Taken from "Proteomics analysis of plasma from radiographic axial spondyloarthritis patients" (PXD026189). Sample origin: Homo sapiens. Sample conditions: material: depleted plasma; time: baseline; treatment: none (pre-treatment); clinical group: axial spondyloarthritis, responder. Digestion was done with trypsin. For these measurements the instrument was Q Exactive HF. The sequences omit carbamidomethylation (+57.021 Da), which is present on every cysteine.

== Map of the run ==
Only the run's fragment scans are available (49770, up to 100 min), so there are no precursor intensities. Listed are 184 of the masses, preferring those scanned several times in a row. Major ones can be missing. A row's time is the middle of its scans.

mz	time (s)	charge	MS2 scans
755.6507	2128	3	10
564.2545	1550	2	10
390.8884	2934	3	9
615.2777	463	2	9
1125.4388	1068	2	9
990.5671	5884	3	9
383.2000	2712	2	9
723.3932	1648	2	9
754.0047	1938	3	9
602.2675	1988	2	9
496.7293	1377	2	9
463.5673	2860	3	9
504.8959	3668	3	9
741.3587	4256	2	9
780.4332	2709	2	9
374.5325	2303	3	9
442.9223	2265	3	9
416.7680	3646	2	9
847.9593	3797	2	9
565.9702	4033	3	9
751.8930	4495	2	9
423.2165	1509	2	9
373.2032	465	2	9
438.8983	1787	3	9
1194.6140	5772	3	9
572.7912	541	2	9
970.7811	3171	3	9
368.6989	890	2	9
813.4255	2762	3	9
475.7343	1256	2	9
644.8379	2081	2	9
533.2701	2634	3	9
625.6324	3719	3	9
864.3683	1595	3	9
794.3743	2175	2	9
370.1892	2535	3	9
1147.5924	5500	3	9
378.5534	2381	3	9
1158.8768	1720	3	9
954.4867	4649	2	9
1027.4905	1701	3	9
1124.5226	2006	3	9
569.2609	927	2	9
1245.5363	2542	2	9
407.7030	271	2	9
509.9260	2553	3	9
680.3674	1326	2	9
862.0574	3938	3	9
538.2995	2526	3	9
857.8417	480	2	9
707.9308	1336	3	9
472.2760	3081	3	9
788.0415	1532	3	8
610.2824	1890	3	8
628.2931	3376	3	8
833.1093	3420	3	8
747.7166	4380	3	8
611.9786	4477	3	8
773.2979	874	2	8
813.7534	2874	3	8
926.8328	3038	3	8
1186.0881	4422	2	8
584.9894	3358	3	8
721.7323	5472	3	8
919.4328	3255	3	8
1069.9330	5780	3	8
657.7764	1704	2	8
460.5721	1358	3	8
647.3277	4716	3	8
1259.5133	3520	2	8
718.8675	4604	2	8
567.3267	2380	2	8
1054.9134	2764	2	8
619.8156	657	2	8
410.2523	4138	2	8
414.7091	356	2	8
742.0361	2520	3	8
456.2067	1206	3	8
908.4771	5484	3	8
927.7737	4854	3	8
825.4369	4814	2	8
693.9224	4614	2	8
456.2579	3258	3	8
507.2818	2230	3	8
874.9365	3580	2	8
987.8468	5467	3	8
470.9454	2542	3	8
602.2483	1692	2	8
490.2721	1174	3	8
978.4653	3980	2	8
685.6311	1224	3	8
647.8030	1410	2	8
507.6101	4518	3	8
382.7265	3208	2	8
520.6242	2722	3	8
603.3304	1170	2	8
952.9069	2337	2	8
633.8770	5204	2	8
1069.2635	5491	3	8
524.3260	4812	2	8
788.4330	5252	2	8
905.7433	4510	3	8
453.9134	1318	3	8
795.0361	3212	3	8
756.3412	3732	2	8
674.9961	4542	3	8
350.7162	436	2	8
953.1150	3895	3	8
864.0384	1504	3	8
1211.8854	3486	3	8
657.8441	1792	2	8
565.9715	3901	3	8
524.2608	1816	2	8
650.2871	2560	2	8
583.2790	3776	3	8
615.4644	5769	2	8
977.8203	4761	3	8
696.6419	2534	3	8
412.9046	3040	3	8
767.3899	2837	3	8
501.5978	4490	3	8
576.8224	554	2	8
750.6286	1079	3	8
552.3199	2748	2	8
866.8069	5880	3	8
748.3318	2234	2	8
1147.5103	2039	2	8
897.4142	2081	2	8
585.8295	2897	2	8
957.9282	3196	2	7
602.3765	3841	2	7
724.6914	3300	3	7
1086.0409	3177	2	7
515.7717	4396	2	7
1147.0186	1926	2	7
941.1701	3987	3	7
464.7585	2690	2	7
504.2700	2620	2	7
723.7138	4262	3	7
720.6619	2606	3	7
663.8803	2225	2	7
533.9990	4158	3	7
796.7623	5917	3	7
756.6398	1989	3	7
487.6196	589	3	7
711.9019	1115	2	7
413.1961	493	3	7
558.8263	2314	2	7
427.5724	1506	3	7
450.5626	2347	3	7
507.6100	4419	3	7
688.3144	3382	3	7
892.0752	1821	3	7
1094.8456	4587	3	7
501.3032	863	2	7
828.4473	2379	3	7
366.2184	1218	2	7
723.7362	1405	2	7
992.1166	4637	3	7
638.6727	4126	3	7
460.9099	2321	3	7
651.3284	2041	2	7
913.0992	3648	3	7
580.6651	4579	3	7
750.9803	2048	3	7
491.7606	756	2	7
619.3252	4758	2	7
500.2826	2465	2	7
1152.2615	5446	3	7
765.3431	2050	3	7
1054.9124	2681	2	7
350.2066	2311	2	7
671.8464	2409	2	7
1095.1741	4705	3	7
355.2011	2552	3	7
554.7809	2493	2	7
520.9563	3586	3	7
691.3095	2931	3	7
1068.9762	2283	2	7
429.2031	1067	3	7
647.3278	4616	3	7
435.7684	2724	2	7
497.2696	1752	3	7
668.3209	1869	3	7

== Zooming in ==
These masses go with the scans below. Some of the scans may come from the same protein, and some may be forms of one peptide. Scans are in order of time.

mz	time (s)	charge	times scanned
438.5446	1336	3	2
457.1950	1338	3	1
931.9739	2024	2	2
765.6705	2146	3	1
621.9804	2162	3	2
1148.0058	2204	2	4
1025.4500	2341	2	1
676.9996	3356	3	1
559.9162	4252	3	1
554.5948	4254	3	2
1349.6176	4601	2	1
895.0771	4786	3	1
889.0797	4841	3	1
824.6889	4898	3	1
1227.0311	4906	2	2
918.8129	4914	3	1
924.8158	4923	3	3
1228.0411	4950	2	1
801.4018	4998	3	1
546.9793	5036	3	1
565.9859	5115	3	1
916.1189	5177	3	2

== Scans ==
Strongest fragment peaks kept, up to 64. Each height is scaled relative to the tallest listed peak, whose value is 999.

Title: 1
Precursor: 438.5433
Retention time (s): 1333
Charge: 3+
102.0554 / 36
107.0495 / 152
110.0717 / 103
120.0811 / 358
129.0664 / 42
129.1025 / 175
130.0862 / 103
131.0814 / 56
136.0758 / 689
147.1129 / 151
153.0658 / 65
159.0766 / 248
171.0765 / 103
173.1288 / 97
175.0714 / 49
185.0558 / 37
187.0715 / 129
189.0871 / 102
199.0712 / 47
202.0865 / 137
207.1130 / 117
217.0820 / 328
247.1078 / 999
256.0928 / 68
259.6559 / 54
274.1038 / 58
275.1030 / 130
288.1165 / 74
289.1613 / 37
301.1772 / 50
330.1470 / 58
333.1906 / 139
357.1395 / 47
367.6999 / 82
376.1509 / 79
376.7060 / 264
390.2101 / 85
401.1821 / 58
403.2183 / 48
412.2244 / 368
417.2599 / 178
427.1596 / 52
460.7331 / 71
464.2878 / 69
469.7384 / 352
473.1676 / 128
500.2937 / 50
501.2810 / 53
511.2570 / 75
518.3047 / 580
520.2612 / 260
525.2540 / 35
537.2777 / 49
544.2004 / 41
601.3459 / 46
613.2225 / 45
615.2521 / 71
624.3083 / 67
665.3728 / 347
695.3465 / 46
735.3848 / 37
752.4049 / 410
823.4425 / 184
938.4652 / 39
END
Possible identities:
- EYT[Dehydrated]DASFTNRK (confidence 0.45)
- E[Dehydrated]YTDASFTNRK (confidence 0.25)
- EYTD[Dehydrated]ASFTNRK (confidence 0.15)
Localization is not certain.
Peak assignments under the best match:
- 102.0554: a1
- 120.0811: F immonium
- 129.1025: y1-H2O
- 130.0862: y1-NH3
- 131.0814: int AS-CO
- 136.0758: Y immonium
- 147.1129: y1
- 159.0766: int AS
- 171.0765: int T[Dehydrated]D-CO
- 187.0715: int DA
- 199.0712: int T[Dehydrated]D
- 247.1078: int YT[Dehydrated]
- 256.0928: int DAS-H2O
- 259.6559: y4^2
- 274.1038: int DAS
- 275.1030: b2-H2O
- 333.1906: y5^2
- 357.1395: int T[Dehydrated]DAS
- 367.6999: y6-H2O^2
- 376.1509: b3
- 376.7060: y6^2
- 403.2183: y7-H2O^2
- 412.2244: y7^2
- 417.2599: y3
- 460.7331: y8-H2O^2
- 469.7384: y8^2
- 473.1676: b4-H2O
- 500.2937: y4-H2O
- 501.2810: y4-NH3
- 511.2570: y9^2
- 518.3047: y4
- 544.2004: b5-H2O
- 665.3728: y5
- 735.3848: y6-NH3
- 752.4049: y6
- 823.4425: y7
- 938.4652: y8

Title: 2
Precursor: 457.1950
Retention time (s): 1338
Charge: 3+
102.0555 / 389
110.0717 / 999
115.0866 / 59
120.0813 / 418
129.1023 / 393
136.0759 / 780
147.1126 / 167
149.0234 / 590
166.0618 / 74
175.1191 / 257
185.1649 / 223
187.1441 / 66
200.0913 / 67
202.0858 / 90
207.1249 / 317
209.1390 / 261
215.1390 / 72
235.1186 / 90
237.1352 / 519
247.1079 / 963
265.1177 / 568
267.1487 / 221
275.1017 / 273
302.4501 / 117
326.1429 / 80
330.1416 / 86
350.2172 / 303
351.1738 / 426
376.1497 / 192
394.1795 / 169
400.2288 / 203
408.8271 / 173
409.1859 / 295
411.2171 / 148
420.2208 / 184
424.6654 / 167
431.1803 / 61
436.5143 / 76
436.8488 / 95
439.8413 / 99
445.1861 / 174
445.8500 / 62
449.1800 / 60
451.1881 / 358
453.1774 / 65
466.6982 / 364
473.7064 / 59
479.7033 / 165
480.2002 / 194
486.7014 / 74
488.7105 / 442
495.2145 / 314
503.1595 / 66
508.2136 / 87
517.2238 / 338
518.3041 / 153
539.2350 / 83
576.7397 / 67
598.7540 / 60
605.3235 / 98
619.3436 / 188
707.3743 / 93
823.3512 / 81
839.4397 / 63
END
Possible identities:
- EYTDASFTNRK + a calcium ion in place of two protons (+37.947 Da) (site open) (confidence 0.40)
Peak assignments:
- 102.0555: a1
- 120.0813: F immonium
- 129.1023: y1-H2O
- 136.0759: Y immonium
- 147.1126: y1
- 265.1177: a2
- 275.1017: b2-H2O
- 326.1429: y8^3
- 376.1497: b3-H2O
- 400.2288: y3-NH3
- 451.1881: prec-H2O^3
- 479.7033: y8-H2O^2
- 480.2002: y8-NH3^2
- 488.7105: y8^2
- 518.3041: y4
- 539.2350: y9^2

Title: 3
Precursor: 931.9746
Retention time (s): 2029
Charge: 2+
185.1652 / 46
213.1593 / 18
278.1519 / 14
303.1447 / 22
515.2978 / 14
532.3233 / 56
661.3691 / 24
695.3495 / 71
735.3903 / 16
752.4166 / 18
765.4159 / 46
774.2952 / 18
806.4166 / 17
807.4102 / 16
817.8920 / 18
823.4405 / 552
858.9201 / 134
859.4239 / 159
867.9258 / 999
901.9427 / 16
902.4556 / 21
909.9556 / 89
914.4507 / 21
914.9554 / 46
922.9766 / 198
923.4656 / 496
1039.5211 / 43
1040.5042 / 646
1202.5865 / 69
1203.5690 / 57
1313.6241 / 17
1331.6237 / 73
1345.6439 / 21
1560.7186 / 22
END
Possible identities:
- LVYREYTDASFTNRK (confidence 0.99)
Peak assignments:
- 185.1652: a2
- 213.1593: b2
- 515.2978: b4-NH3
- 532.3233: b4
- 661.3691: b5
- 806.4166: b6-H2O
- 807.4102: b6-NH3
- 823.4405: y7
- 858.9201: b14^2
- 859.4239: b14^2 13C
- 922.9766: prec-H2O^2
- 923.4656: prec-NH3^2
- 1039.5211: y9
- 1040.5042: b8
- 1202.5865: y10
- 1313.6241: y11-H2O
- 1331.6237: y11
- 1345.6439: b11
- 1560.7186: b13

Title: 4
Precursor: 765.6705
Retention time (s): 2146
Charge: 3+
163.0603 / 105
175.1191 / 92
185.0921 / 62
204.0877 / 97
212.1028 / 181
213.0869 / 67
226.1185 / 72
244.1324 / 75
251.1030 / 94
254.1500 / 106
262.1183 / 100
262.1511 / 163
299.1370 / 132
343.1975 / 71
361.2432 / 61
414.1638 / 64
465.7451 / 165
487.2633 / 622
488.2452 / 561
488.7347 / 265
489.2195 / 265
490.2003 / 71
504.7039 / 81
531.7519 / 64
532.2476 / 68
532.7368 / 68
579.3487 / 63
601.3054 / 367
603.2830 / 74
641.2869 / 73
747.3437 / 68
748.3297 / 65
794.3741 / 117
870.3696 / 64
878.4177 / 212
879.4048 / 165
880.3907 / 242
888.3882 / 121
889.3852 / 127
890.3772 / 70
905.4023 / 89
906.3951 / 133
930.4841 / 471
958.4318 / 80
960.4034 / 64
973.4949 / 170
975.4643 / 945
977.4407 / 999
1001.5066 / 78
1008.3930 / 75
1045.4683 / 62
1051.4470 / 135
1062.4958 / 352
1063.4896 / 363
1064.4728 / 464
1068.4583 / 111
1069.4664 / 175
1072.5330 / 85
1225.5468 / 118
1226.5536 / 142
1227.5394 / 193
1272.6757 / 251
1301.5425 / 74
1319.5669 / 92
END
Possible identities:
- FNKNN[Deamidated]EGTYYSPNYNPQSR via the M+1 peak (confidence 0.65)
- FNKN[Deamidated]NEGTYYSPN[Deamidated]YNPQSR (confidence 0.10)
- FNKNN[Deamidated]EGTYYSPN[Deamidated]YNPQSR (confidence 0.10)
Peak assignments under the best match:
- 175.1191: y1
- 185.0921: int SP
- 212.1028: int PN
- 226.1185: int PQ
- 244.1324: y4^2
- 251.1030: int YS
- 262.1183: b2
- 262.1511: y2
- 299.1370: int SPN
- 414.1638: int YYS
- 487.2633: y4
- 531.7519: y9^2
- 601.3054: y5
- 747.3437: y6-NH3
- 748.3297: b6
- 878.4177: y7
- 888.3882: b8-H2O
- 889.3852: b8-H2O 13C
- 906.3951: b8
- 958.4318: y8-NH3
- 975.4643: y8
- 1045.4683: y9-NH3
- 1051.4470: b9-H2O
- 1062.4958: y9
- 1069.4664: b9
- 1301.5425: b11-H2O
- 1319.5669: b11

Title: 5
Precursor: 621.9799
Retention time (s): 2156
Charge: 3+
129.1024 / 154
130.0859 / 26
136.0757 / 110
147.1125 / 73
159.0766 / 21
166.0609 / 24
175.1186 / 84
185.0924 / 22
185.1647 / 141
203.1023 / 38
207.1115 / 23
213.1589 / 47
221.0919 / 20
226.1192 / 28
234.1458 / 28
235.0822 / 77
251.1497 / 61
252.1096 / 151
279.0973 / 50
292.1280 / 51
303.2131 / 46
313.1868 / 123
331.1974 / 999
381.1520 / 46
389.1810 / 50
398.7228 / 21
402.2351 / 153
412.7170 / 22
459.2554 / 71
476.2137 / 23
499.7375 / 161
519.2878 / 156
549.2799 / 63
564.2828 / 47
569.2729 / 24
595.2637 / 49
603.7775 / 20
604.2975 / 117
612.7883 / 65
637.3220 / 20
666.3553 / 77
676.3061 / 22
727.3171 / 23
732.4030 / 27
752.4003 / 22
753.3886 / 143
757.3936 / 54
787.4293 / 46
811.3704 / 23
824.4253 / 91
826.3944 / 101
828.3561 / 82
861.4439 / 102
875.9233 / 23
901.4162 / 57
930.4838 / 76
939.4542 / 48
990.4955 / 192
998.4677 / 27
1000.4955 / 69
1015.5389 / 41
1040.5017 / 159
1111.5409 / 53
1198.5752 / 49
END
Possible identities:
- LVYREYTDASFTN[Deamidated]RK (confidence 0.98)
Peak assignments:
- 129.1024: y1-H2O
- 130.0859: y1-NH3
- 136.0757: Y immonium
- 147.1125: y1
- 185.1647: a2
- 213.1589: b2
- 303.2131: y2
- 412.7170: b6^2
- 519.2878: y4
- 666.3553: y5
- 753.3886: y6
- 824.4253: b6
- 826.3944: y13^2
- 875.9233: y14^2
- 939.4542: y8
- 1040.5017: b8
- 1111.5409: b9
- 1198.5752: b10

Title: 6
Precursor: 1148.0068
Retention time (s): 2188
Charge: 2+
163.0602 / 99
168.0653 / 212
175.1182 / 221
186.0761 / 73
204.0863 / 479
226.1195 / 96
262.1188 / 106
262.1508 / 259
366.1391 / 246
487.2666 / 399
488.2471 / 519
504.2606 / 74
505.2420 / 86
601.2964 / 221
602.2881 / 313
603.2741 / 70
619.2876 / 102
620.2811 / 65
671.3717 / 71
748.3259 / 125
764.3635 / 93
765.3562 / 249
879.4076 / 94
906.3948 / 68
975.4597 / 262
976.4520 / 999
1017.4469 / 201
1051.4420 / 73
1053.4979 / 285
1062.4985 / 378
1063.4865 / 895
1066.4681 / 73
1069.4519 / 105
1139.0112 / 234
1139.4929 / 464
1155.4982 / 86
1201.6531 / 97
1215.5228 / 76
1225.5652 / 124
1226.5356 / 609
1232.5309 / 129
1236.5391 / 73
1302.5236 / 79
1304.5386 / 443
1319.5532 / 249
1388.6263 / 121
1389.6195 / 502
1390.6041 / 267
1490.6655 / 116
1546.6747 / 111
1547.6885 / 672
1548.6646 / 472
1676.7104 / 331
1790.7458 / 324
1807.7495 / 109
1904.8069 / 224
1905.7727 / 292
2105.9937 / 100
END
Possible identities:
- FNKN[Deamidated]NEGTYYSPNYNPQ[Deamidated]SR (confidence 0.85)
- FNKNN[Deamidated]EGTYYSPNYNPQ[Deamidated]SR (confidence 0.05)
Localization is not certain.
Peak assignments under the best match:
- 175.1182: y1
- 262.1188: b2
- 262.1508: y2
- 488.2471: y4
- 505.2420: b4
- 602.2881: y5
- 619.2876: b5
- 748.3259: b6
- 765.3562: y6
- 879.4076: y7
- 906.3948: b8
- 976.4520: y8
- 1017.4469: b17^2
- 1051.4420: b9-H2O
- 1063.4865: y9
- 1069.4519: b9
- 1139.0112: prec-H2O^2
- 1139.4929: prec-NH3^2
- 1226.5356: y10
- 1232.5309: b10
- 1302.5236: b11-NH3
- 1319.5532: b11
- 1389.6195: y11
- 1490.6655: y12
- 1547.6885: y13
- 1676.7104: y14
- 1790.7458: y15
- 1807.7495: b15
- 1904.8069: b16
- 1905.7727: y16

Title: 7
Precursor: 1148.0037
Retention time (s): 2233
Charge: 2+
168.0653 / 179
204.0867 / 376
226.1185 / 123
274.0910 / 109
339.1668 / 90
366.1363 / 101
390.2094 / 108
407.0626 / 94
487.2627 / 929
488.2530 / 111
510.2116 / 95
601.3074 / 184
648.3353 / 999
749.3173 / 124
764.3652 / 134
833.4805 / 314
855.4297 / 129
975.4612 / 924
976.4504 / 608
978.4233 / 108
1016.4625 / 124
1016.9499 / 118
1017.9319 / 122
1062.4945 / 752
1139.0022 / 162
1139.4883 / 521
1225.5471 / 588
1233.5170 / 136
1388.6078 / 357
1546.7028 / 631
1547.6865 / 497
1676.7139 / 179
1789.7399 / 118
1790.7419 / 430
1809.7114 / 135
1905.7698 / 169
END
Possible identities:
- FNKN[Deamidated]N[Deamidated]EGTYYSPNYNPQSR (confidence 0.50)
- FN[Deamidated]KNN[Deamidated]EGTYYSPNYNPQSR (confidence 0.25)
- FN[Deamidated]KN[Deamidated]NEGTYYSPNYNPQSR (confidence 0.15)
Localization is not certain.
Peak assignments under the best match:
- 226.1185: int PQ
- 390.2094: b3
- 487.2627: y4
- 601.3074: y5
- 749.3173: b6
- 764.3652: y6
- 975.4612: y8
- 1062.4945: y9
- 1139.0022: prec-H2O^2
- 1139.4883: prec-NH3^2
- 1225.5471: y10
- 1233.5170: b10
- 1388.6078: y11
- 1546.7028: y13
- 1676.7139: b14-H2O
- 1790.7419: y15
- 1905.7698: b16

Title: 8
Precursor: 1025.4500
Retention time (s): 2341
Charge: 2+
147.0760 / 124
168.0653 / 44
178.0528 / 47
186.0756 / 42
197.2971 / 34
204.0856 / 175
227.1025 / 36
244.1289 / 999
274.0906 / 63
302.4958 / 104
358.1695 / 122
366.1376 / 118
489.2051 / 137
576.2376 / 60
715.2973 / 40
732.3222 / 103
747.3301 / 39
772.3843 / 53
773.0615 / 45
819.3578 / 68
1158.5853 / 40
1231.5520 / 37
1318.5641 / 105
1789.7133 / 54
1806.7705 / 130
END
Possible identities:
- FNKNNEGTYYSPNYNPQ (confidence 0.90)
Peak assignments:
- 147.0760: y1
- 227.1025: y2-NH3
- 244.1289: y2
- 358.1695: y3
- 489.2051: int PNYN
- 715.2973: y6-NH3
- 732.3222: y6
- 747.3301: b6
- 819.3578: y7
- 1231.5520: b10
- 1318.5641: b11
- 1789.7133: b15-NH3
- 1806.7705: b15

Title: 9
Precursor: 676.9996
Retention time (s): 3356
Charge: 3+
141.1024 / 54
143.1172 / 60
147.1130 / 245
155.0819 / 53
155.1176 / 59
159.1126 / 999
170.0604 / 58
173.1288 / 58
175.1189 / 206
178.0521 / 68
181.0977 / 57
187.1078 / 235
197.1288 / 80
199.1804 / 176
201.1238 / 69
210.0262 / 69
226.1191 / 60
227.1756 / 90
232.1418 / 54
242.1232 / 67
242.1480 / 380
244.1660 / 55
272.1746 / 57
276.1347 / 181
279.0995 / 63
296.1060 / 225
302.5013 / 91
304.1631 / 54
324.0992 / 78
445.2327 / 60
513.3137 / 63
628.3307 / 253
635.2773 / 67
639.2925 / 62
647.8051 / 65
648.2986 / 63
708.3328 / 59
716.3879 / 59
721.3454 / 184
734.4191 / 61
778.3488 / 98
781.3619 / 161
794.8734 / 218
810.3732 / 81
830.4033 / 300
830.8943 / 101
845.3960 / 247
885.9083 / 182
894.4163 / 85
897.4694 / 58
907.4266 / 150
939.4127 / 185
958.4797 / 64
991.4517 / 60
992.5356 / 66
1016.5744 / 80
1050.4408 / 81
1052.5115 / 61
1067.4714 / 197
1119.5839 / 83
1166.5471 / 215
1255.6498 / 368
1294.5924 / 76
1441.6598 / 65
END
Possible identities:
- AGLQAFFQVQECNKSSSK (confidence 0.99)
Peak assignments:
- 147.1130: y1
- 242.1480: b3
- 639.2925: y11-NH3^2
- 647.8051: y11^2
- 721.3454: y12^2
- 794.8734: y13^2
- 810.3732: y7
- 830.4033: y14^2
- 885.9083: y15-NH3^2
- 894.4163: y15^2
- 939.4127: y8
- 1050.4408: y9-NH3
- 1067.4714: y9
- 1166.5471: y10
- 1294.5924: y11
- 1441.6598: y12

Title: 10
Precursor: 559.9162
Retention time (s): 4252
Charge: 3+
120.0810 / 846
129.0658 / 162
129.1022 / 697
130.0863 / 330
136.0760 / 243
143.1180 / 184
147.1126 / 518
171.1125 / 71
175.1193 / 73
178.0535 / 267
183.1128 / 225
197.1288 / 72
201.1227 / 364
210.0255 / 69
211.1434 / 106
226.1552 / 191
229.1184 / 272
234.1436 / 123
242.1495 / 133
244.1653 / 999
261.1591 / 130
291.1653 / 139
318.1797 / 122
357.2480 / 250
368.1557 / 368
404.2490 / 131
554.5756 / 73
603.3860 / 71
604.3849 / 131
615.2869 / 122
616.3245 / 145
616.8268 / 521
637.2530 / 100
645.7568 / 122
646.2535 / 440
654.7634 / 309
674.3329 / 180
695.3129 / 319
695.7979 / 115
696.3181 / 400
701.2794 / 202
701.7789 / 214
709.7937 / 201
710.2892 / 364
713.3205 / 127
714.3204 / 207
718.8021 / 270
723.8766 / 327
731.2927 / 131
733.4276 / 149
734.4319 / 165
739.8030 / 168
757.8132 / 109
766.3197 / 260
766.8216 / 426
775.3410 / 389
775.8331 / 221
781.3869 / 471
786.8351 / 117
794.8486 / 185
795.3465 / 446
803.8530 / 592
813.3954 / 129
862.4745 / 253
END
Possible identities:
- AGLQAFFQVQECNK + a calcium ion in place of two protons (+37.947 Da) (site open) (confidence 0.40)
Peak assignments:
- 120.0810: F immonium
- 129.0658: b2
- 129.1022: y1-H2O
- 130.0863: y1-NH3
- 147.1126: y1
- 242.1495: b3
- 646.2535: y10-NH3^2
- 709.7937: y11-H2O^2
- 710.2892: y11-NH3^2
- 718.8021: y11^2
- 766.8216: y12-NH3^2
- 775.3410: y12^2
- 794.8486: y13-H2O^2
- 795.3465: y13-NH3^2
- 803.8530: y13^2

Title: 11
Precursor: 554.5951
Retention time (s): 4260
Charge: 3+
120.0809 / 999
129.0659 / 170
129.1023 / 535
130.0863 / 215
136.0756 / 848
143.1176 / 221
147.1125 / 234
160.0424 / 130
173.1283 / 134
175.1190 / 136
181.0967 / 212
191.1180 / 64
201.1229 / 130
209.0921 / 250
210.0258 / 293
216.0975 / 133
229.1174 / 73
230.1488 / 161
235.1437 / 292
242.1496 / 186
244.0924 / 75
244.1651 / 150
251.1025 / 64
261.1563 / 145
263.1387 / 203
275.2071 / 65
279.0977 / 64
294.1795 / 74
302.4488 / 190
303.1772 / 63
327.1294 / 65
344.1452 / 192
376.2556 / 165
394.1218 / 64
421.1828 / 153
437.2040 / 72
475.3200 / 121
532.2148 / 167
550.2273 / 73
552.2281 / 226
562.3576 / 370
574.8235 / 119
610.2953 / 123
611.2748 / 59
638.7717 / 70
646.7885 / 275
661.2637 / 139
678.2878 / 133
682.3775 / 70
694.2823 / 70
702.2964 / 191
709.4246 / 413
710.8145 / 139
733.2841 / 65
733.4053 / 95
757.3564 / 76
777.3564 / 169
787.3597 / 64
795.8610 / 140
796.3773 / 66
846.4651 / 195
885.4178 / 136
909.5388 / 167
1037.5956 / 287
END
Possible identities: unknown

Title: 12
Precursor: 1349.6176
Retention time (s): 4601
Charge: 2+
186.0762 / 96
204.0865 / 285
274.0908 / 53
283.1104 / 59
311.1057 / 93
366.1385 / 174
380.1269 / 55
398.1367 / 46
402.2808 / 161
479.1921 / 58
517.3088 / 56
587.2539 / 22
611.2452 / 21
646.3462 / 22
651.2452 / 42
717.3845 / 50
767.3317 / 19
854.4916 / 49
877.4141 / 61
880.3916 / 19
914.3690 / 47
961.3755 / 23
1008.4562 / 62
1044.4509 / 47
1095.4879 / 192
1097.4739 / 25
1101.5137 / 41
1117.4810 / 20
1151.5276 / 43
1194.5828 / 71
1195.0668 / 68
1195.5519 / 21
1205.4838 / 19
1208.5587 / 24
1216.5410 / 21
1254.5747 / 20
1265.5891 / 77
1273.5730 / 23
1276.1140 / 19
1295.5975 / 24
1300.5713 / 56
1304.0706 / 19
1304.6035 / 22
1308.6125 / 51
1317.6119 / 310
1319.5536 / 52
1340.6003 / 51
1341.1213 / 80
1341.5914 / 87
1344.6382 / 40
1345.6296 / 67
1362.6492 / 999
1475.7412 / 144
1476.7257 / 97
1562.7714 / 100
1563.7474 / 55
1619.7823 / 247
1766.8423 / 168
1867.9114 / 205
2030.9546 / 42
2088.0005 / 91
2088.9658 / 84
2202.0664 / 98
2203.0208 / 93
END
Possible identities:
- M[Oxidation]YSVNGYTFGSLPGLSMCAEDRVK (confidence 0.99)
Peak assignments:
- 283.1104: a2
- 311.1057: b2
- 380.1269: b3-H2O
- 398.1367: b3
- 402.2808: y3
- 479.1921: b4-H2O
- 517.3088: y4
- 611.2452: b5
- 646.3462: y5
- 651.2452: b6-NH3
- 717.3845: y6
- 767.3317: b7-CH4SO
- 877.4141: y7
- 914.3690: b8-H2O
- 1008.4562: y8
- 1095.4879: y9
- 1101.5137: y20^2
- 1194.5828: y22^2
- 1205.4838: b11-H2O
- 1208.5587: y10
- 1265.5891: y11
- 1276.1140: y23^2
- 1317.6119: prec-CH4SO^2
- 1319.5536: b12-NH3
- 1340.6003: prec-H2O^2
- 1341.1213: prec-NH3^2
- 1344.6382: y12-H2O
- 1345.6296: y12-NH3
- 1362.6492: y12
- 1475.7412: y13
- 1562.7714: y14
- 1619.7823: y15
- 1766.8423: y16
- 1867.9114: y17
- 2030.9546: y18
- 2088.0005: y19

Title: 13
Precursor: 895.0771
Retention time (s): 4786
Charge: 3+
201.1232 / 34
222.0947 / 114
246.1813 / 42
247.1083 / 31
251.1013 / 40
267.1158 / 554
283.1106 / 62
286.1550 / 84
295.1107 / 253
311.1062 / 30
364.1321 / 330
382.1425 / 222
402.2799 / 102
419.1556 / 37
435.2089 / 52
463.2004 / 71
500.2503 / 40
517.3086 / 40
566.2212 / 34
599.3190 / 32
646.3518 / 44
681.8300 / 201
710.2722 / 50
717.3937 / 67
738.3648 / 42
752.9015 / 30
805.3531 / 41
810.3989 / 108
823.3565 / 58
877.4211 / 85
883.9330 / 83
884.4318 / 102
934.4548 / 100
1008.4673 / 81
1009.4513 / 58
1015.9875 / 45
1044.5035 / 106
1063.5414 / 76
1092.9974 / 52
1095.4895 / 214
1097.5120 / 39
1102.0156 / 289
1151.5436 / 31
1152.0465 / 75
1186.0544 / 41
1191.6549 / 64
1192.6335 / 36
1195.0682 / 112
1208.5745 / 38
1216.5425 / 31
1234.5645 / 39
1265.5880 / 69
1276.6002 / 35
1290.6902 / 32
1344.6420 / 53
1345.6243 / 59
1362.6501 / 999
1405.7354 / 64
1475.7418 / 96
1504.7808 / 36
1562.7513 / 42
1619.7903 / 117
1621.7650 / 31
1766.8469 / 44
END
Against scan 12, this peptide measures about 15.01 Da lighter. Shared peaks include that scan's y9, y10, y11, y12, y13, y14, y15 and y16.
Possible identities:
- MYSVN[Deamidated]GYTFGSLPGLSMCAEDRVK (confidence 0.99)
Peak assignments:
- 201.1232: int SL
- 246.1813: y2
- 251.1013: int YS
- 267.1158: a2
- 295.1107: b2
- 364.1321: b3-H2O
- 382.1425: b3
- 402.2799: y3
- 463.2004: b4-H2O
- 500.2503: int EDRV
- 517.3086: y4
- 646.3518: y5
- 681.8300: y12^2
- 717.3937: y6
- 738.3648: y13^2
- 810.3989: y15^2
- 877.4211: y7
- 883.9330: y16^2
- 884.4318: y16^2 13C
- 934.4548: y17^2
- 1008.4673: y8
- 1015.9875: y18^2
- 1044.5035: y19^2
- 1092.9974: y20-H2O^2
- 1095.4895: y9
- 1102.0156: y20^2
- 1151.5436: y21^2
- 1152.0465: y21^2 13C
- 1186.0544: y22-H2O^2
- 1195.0682: y22^2
- 1208.5745: y10
- 1265.5880: y11
- 1276.6002: y23^2
- 1344.6420: y12-H2O
- 1345.6243: y12-NH3
- 1362.6501: y12
- 1475.7418: y13
- 1562.7513: y14
- 1619.7903: y15
- 1766.8469: y16

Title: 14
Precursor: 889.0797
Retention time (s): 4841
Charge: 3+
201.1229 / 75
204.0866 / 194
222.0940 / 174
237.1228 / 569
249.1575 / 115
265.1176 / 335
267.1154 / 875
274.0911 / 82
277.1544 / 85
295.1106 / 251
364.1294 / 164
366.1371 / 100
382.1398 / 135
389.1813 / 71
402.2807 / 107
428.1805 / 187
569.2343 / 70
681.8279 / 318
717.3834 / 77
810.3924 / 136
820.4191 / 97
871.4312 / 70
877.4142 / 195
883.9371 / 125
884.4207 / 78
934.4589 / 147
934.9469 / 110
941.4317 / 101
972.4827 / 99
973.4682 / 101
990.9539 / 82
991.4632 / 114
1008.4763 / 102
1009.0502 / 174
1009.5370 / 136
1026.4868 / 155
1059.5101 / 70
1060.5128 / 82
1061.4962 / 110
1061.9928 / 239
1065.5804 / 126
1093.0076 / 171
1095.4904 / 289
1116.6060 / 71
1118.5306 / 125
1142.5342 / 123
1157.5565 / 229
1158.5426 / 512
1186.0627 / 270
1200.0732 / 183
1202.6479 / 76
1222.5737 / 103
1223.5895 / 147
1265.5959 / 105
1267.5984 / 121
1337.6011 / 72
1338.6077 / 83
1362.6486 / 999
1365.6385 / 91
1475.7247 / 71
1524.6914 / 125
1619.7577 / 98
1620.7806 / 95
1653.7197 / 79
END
Against scan 13, the neutral mass is about 17.99 Da lighter. The peaks in common include that scan's y11, y12, y12^2, y13, y15, y15^2, y16^2 and y17^2. Moved by the same mass, divided by the ion's charge: that scan's y20^2 to 1093.0076, y21^2 to 1142.5342, y22^2 to 1186.0627, y23^2 to 1267.5984.
Possible identities:
- MYSVN[Ammonia-loss]GYTFGSLPGLSMCAEDRVK (confidence 0.70)
Peak assignments:
- 201.1229: int SL
- 237.1228: int YT-CO
- 265.1176: int YT
- 267.1154: a2
- 295.1106: b2
- 364.1294: b3-H2O
- 382.1398: b3
- 402.2807: y3
- 681.8279: y12^2
- 717.3834: y6
- 810.3924: y15^2
- 877.4142: y7
- 883.9371: y16^2
- 934.4589: y17^2
- 1008.4763: y8
- 1093.0076: y20^2
- 1095.4904: y9
- 1142.5342: y21^2
- 1186.0627: y22^2
- 1265.5959: y11
- 1267.5984: y23^2
- 1362.6486: y12
- 1475.7247: y13
- 1619.7577: y15

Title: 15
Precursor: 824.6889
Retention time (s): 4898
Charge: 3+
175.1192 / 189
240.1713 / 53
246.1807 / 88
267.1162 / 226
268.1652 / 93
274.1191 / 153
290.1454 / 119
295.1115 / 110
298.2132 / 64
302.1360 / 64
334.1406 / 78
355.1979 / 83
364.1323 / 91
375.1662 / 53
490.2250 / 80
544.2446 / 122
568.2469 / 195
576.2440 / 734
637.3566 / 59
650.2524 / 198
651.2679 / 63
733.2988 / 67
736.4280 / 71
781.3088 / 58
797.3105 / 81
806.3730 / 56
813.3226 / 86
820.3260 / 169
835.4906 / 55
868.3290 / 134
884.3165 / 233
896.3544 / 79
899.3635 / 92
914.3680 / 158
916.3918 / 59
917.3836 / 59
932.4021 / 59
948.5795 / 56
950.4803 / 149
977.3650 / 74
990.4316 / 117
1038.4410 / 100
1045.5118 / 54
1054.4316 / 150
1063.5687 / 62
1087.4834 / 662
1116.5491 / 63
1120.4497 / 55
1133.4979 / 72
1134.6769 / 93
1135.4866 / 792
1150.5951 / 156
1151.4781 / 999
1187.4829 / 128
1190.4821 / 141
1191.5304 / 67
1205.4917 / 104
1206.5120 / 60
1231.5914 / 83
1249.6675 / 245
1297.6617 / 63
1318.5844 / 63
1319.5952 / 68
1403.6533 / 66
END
Possible identities:
- MYSVN[Deamidated]GYTFGSLP[Oxidation]GLSMCAEDR (confidence 0.45)
- MYSVN[Deamidated]GYTFGSLPGLSM[Oxidation]CAEDR (confidence 0.40)
Localization is not certain.
Peak assignments under the best match:
- 175.1192: y1
- 267.1162: a2
- 290.1454: y2
- 295.1115: b2
- 302.1360: int SVN[Deamidated]
- 364.1323: b3-H2O
- 490.2250: y4
- 576.2440: y10^2
- 650.2524: y5
- 868.3290: y7
- 899.3635: b8-H2O
- 917.3836: b8
- 1038.4410: y9
- 1151.4781: y10
- 1190.4821: b11-H2O

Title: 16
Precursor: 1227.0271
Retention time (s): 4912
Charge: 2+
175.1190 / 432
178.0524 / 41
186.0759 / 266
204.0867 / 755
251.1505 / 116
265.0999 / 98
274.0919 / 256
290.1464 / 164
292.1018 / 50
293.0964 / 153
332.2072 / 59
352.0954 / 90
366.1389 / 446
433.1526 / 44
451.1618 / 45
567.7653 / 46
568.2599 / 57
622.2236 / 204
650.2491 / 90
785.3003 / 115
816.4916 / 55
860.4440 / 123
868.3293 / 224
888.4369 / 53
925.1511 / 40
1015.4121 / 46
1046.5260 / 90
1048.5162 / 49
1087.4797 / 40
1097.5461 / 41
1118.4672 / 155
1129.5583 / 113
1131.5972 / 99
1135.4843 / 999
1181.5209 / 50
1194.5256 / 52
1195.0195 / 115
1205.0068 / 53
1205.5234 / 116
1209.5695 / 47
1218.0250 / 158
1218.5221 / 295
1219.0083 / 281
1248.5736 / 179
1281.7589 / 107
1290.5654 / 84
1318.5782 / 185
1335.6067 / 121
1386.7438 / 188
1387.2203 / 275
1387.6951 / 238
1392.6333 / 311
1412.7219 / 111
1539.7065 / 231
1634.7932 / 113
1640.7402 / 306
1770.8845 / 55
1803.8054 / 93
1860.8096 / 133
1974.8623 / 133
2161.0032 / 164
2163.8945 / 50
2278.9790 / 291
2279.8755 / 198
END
Possible identities:
- M[Oxidation]YS[Dehydrated]VNGYTFGSLPGLSMCAEDR (confidence 0.55)
Peak assignments:
- 175.1190: y1
- 290.1464: y2
- 293.0964: b2-H2O
- 650.2491: b6
- 868.3293: y7
- 1118.4672: b10
- 1135.4843: y10
- 1218.0250: prec-H2O^2
- 1218.5221: prec-NH3^2
- 1248.5736: y11
- 1318.5782: b12
- 1335.6067: y12
- 1392.6333: y13
- 1539.7065: y14
- 1640.7402: y15
- 1803.8054: b17
- 1860.8096: y17
- 1974.8623: y18
- 2163.8945: b20
- 2278.9790: b21

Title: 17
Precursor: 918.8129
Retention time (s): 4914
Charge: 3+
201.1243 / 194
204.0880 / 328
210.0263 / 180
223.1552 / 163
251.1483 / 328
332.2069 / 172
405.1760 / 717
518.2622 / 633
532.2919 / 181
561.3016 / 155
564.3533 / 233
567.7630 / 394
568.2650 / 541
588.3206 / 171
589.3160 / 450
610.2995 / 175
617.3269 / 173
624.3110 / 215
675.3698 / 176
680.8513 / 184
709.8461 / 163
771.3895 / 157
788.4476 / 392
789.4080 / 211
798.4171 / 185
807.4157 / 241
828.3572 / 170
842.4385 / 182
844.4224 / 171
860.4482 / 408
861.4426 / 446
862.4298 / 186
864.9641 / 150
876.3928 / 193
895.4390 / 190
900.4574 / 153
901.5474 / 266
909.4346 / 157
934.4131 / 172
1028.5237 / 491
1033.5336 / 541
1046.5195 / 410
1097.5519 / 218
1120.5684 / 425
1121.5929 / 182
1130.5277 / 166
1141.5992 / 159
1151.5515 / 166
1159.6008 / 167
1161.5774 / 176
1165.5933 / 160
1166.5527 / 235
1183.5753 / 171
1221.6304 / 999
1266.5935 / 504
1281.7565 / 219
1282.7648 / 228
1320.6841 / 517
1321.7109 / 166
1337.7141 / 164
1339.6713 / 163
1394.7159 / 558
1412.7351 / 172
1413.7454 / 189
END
Possible identities: no peptide assigned

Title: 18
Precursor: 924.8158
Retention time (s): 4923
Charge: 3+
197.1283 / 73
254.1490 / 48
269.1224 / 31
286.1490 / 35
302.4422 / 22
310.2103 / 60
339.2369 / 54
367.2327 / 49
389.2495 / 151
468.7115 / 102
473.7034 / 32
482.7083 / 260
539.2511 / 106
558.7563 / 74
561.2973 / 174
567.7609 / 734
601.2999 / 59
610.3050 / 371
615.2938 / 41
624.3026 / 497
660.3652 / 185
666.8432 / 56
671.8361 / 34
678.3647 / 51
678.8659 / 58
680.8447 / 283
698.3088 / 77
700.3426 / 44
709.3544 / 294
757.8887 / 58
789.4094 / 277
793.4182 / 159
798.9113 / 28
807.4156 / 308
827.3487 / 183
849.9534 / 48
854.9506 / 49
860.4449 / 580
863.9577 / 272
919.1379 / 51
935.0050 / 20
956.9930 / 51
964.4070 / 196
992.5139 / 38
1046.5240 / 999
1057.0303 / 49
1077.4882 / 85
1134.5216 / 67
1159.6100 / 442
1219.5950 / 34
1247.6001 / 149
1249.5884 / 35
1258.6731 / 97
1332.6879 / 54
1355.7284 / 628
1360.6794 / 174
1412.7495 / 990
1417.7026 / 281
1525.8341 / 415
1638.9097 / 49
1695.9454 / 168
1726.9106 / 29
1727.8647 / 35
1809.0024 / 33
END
Possible identities:
- ERGPEEEHLGILGPVIWAEVGDTIR (confidence 0.98)
Peak assignments:
- 197.1283: int PV
- 254.1490: int GPV
- 269.1224: b2-NH3
- 286.1490: b2
- 310.2103: int PVI
- 367.2327: int LGPV
- 389.2495: y3
- 473.7034: b8-H2O^2
- 482.7083: b8^2
- 539.2511: b9^2
- 558.7563: b10-H2O^2
- 561.2973: y5
- 567.7609: b10^2
- 615.2938: b11-H2O^2
- 624.3026: b11^2
- 660.3652: y6
- 671.8361: b12-H2O^2
- 678.3647: y12^2
- 678.8659: y12^2 13C
- 680.8447: b12^2
- 698.3088: b6
- 700.3426: b13-H2O^2
- 709.3544: b13^2
- 757.8887: b14^2
- 789.4094: y7
- 798.9113: b15-NH3^2
- 807.4156: b15^2
- 827.3487: b7
- 854.9506: b16-H2O^2
- 860.4449: y8
- 863.9577: b16^2
- 919.1379: prec-NH3^3
- 956.9930: b17^2
- 964.4070: b8
- 992.5139: b18^2
- 1046.5240: y9
- 1057.0303: b19^2
- 1077.4882: b9
- 1134.5216: b10
- 1159.6100: y10
- 1219.5950: a11
- 1247.6001: b11
- 1258.6731: y11
- 1332.6879: a12
- 1355.7284: y12
- 1360.6794: b12
- 1412.7495: y13
- 1417.7026: b13
- 1525.8341: y14
- 1638.9097: y15
- 1695.9454: y16
- 1726.9106: b16

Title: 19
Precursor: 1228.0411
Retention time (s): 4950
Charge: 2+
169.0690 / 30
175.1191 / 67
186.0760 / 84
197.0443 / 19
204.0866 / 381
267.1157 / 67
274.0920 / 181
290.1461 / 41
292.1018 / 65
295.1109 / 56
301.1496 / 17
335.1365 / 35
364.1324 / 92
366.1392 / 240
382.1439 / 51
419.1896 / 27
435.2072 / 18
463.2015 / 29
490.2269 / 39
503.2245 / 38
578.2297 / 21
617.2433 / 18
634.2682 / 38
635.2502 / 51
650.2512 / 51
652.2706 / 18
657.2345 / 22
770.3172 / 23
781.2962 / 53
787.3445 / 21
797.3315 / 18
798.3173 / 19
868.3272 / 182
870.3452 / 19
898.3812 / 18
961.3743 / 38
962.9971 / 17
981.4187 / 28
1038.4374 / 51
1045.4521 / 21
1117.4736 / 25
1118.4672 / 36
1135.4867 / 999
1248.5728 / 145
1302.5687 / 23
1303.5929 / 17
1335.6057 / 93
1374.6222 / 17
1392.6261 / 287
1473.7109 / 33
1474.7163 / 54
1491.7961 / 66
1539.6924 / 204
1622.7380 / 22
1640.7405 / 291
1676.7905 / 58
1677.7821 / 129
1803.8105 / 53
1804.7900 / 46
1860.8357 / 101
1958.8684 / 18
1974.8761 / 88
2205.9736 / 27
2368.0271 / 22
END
Possible identities:
- MYSVNGYTFGSLPGLSMCAEDR (confidence 0.99)
Peak assignments:
- 175.1191: y1
- 267.1157: a2
- 290.1461: y2
- 295.1109: b2
- 301.1496: int SVN
- 335.1365: int NGY
- 364.1324: b3-H2O
- 382.1439: b3
- 419.1896: y3
- 463.2015: b4-H2O
- 490.2269: y4
- 578.2297: b5-NH3
- 634.2682: b6-H2O
- 635.2502: b6-NH3
- 650.2512: y5
- 652.2706: b6
- 781.2962: y6
- 797.3315: b7-H2O
- 798.3173: b7-NH3
- 868.3272: y7
- 898.3812: b8-H2O
- 981.4187: y8
- 1038.4374: y9
- 1045.4521: b9-H2O
- 1117.4736: y10-H2O
- 1118.4672: y10-NH3
- 1135.4867: y10
- 1248.5728: y11
- 1335.6057: y12
- 1374.6222: y13-H2O
- 1392.6261: y13
- 1539.6924: y14
- 1622.7380: y15-H2O
- 1640.7405: y15
- 1803.8105: y16
- 1860.8357: y17
- 1974.8761: y18

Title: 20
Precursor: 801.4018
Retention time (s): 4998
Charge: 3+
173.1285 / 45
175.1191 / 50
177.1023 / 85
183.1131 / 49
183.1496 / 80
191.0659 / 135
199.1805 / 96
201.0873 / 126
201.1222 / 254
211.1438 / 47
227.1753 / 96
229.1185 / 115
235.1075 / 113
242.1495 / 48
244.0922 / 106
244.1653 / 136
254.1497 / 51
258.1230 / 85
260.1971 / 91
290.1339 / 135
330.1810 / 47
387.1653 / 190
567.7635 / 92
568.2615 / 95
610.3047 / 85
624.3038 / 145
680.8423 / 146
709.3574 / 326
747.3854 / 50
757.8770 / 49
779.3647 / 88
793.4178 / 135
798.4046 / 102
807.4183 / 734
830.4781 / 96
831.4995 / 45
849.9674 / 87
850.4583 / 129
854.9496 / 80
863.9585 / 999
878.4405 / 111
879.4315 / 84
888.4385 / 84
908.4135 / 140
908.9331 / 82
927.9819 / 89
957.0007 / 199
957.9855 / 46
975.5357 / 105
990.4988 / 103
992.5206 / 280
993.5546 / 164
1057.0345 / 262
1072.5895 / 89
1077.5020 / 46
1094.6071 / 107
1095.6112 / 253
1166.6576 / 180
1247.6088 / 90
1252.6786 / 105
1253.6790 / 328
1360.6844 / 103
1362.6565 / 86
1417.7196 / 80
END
Compared with scan 18, the neutral mass is about 370.24 Da lighter. The peaks in common include scan 18's b13, b13^2, b14^2, b15^2, b16^2, b17^2, b18^2 and b19^2. Shifted by that mass: scan 18's y11 to 888.4385 (y8 here).
Possible identities:
- ERGPEEEHLGILGPVIWAEVGD (confidence 0.99)
Peak assignments:
- 191.0659: y2
- 199.1805: int IL-CO
- 201.0873: int AE
- 201.1222: int EV-CO
- 227.1753: int IL
- 229.1185: int EV
- 254.1497: int GPV
- 258.1230: int WA
- 290.1339: y3
- 387.1653: int WAE
- 567.7635: b10^2
- 568.2615: b10^2 13C
- 624.3038: b11^2
- 680.8423: b12^2
- 709.3574: b13^2
- 757.8770: b14^2
- 798.4046: b15-H2O^2
- 807.4183: b15^2
- 854.9496: b16-H2O^2
- 863.9585: b16^2
- 888.4385: y8
- 957.0007: b17^2
- 992.5206: b18^2
- 1057.0345: b19^2
- 1077.5020: b9
- 1247.6088: b11
- 1360.6844: b12
- 1417.7196: b13

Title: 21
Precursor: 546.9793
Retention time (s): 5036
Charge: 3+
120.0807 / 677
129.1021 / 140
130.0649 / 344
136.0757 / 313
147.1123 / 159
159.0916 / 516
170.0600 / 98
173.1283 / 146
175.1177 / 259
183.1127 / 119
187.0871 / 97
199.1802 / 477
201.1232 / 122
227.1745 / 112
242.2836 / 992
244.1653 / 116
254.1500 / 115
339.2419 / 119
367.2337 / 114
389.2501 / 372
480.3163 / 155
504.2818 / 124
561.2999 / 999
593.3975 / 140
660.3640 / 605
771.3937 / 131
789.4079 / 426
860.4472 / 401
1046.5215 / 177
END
Compared with scan 18, this peptide measures about 1133.51 Da lighter. Recurring here: scan 18's y3, y5, y6, y7, y8 and y9. Moved by the same mass: scan 18's b12 to 227.1745 (b2 here), b16 to 593.3975 (b6 here).
Possible identities:
- ILGPVIWAEVGDTIR (confidence 0.99)
Peak assignments:
- 159.0916: W immonium
- 175.1177: y1
- 199.1802: a2
- 227.1745: b2
- 254.1500: int GPV
- 367.2337: int LGPV
- 389.2501: y3
- 480.3163: b5
- 504.2818: y4
- 561.2999: y5
- 593.3975: b6
- 660.3640: y6
- 771.3937: y7-H2O
- 789.4079: y7
- 860.4472: y8
- 1046.5215: y9

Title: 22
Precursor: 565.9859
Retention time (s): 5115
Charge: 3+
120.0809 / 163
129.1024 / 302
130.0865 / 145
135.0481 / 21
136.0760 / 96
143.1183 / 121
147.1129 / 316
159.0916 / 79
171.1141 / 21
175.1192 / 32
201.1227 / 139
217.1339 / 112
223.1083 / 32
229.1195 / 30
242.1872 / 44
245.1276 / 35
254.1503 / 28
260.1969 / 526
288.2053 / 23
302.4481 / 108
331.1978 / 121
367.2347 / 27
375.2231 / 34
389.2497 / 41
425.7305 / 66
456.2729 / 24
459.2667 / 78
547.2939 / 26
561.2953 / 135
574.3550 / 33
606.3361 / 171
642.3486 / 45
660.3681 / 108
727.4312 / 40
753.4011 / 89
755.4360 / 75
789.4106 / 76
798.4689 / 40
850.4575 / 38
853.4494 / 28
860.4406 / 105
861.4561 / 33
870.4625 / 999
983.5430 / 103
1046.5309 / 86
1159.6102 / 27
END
Compared with scan 21, this peptide measures about 57.02 Da heavier. Recurring here: scan 21's y1, y3, y5, y6, y7, y8 and y9.
Possible identities:
- GILGPVIWAEVGDTIR (confidence 0.99)
Peak assignments:
- 143.1183: a2
- 159.0916: W immonium
- 171.1141: b2
- 175.1192: y1
- 288.2053: y2
- 389.2497: y3
- 561.2953: y5
- 642.3486: y6-H2O
- 660.3681: y6
- 789.4106: y7
- 860.4406: y8
- 1046.5309: y9
- 1159.6102: y10

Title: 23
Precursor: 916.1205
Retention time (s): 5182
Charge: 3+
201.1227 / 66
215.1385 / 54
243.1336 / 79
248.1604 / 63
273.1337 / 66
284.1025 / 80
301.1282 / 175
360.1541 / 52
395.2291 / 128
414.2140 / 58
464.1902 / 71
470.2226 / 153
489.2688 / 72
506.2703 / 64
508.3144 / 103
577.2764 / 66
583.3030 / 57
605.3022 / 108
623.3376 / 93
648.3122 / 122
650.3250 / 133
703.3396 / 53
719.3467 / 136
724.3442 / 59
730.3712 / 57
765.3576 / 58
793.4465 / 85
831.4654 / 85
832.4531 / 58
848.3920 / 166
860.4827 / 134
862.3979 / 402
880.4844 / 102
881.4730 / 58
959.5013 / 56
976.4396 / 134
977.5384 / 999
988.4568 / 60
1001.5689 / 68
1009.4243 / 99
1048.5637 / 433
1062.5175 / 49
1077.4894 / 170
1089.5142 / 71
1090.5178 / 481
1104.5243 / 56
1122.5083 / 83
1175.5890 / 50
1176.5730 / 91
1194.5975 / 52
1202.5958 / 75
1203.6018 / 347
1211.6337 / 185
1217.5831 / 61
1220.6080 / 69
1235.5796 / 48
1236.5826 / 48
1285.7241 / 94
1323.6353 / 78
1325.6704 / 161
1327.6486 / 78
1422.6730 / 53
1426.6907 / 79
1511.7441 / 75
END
Possible identities: unknown

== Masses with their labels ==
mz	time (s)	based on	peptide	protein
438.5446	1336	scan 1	EYT[Dehydrated]DASFTNRK (site uncertain)	CP
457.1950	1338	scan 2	EYTDASFTNRK, carrying a calcium ion in place of two protons (+37.947 Da) at an undetermined site (only a guess)	CP, if the peptide is right
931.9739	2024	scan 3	LVYREYTDASFTNRK	CP
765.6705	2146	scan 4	FNKNN[Deamidated]EGTYYSPNYNPQSR via the M+1 peak (modification uncertain)	CP
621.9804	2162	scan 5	LVYREYTDASFTN[Deamidated]RK	CP
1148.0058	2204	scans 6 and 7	FNKN[Deamidated]NEGTYYSPNYNPQ[Deamidated]SR (site uncertain)	CP
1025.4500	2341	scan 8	FNKNNEGTYYSPNYNPQ	CP
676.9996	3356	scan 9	AGLQAFFQVQECNKSSSK	CP
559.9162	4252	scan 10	AGLQAFFQVQECNK with a calcium ion in place of two protons (+37.947 Da); the site is not settled (only a guess)	CP, if the peptide is right
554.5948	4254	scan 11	unlabelled	-
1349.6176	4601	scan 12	M[Oxidation]YSVNGYTFGSLPGLSMCAEDRVK	CP
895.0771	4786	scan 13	MYSVN[Deamidated]GYTFGSLPGLSMCAEDRVK	CP
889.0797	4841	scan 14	MYSVN[Ammonia-loss]GYTFGSLPGLSMCAEDRVK (uncertain)	CP, if the peptide is right
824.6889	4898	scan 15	MYSVN[Deamidated]GYTFGSLP[Oxidation]GLSMCAEDR (site uncertain)	CP
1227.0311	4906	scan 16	M[Oxidation]YS[Dehydrated]VNGYTFGSLPGLSMCAEDR (uncertain)	CP, if the peptide is right
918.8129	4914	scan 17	unlabelled	-
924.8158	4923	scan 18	ERGPEEEHLGILGPVIWAEVGDTIR	CP
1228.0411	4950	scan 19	MYSVNGYTFGSLPGLSMCAEDR	CP
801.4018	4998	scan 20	ERGPEEEHLGILGPVIWAEVGD	CP
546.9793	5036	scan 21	ILGPVIWAEVGDTIR	CP
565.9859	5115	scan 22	GILGPVIWAEVGDTIR	CP
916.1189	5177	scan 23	unlabelled	-

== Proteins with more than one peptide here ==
- Scans 1, 3, 4, 5, 6, 7, 8, 9, 12, 13, 15, 18, 19, 20, 21 and 22: 11 peptides of Ceruloplasmin (CP, P00450). These scans cover residues 259-282, 346-363, 423-462 and 482-500 of its 1065 residues. Scans 2, 10, 14 and 16 may belong here too.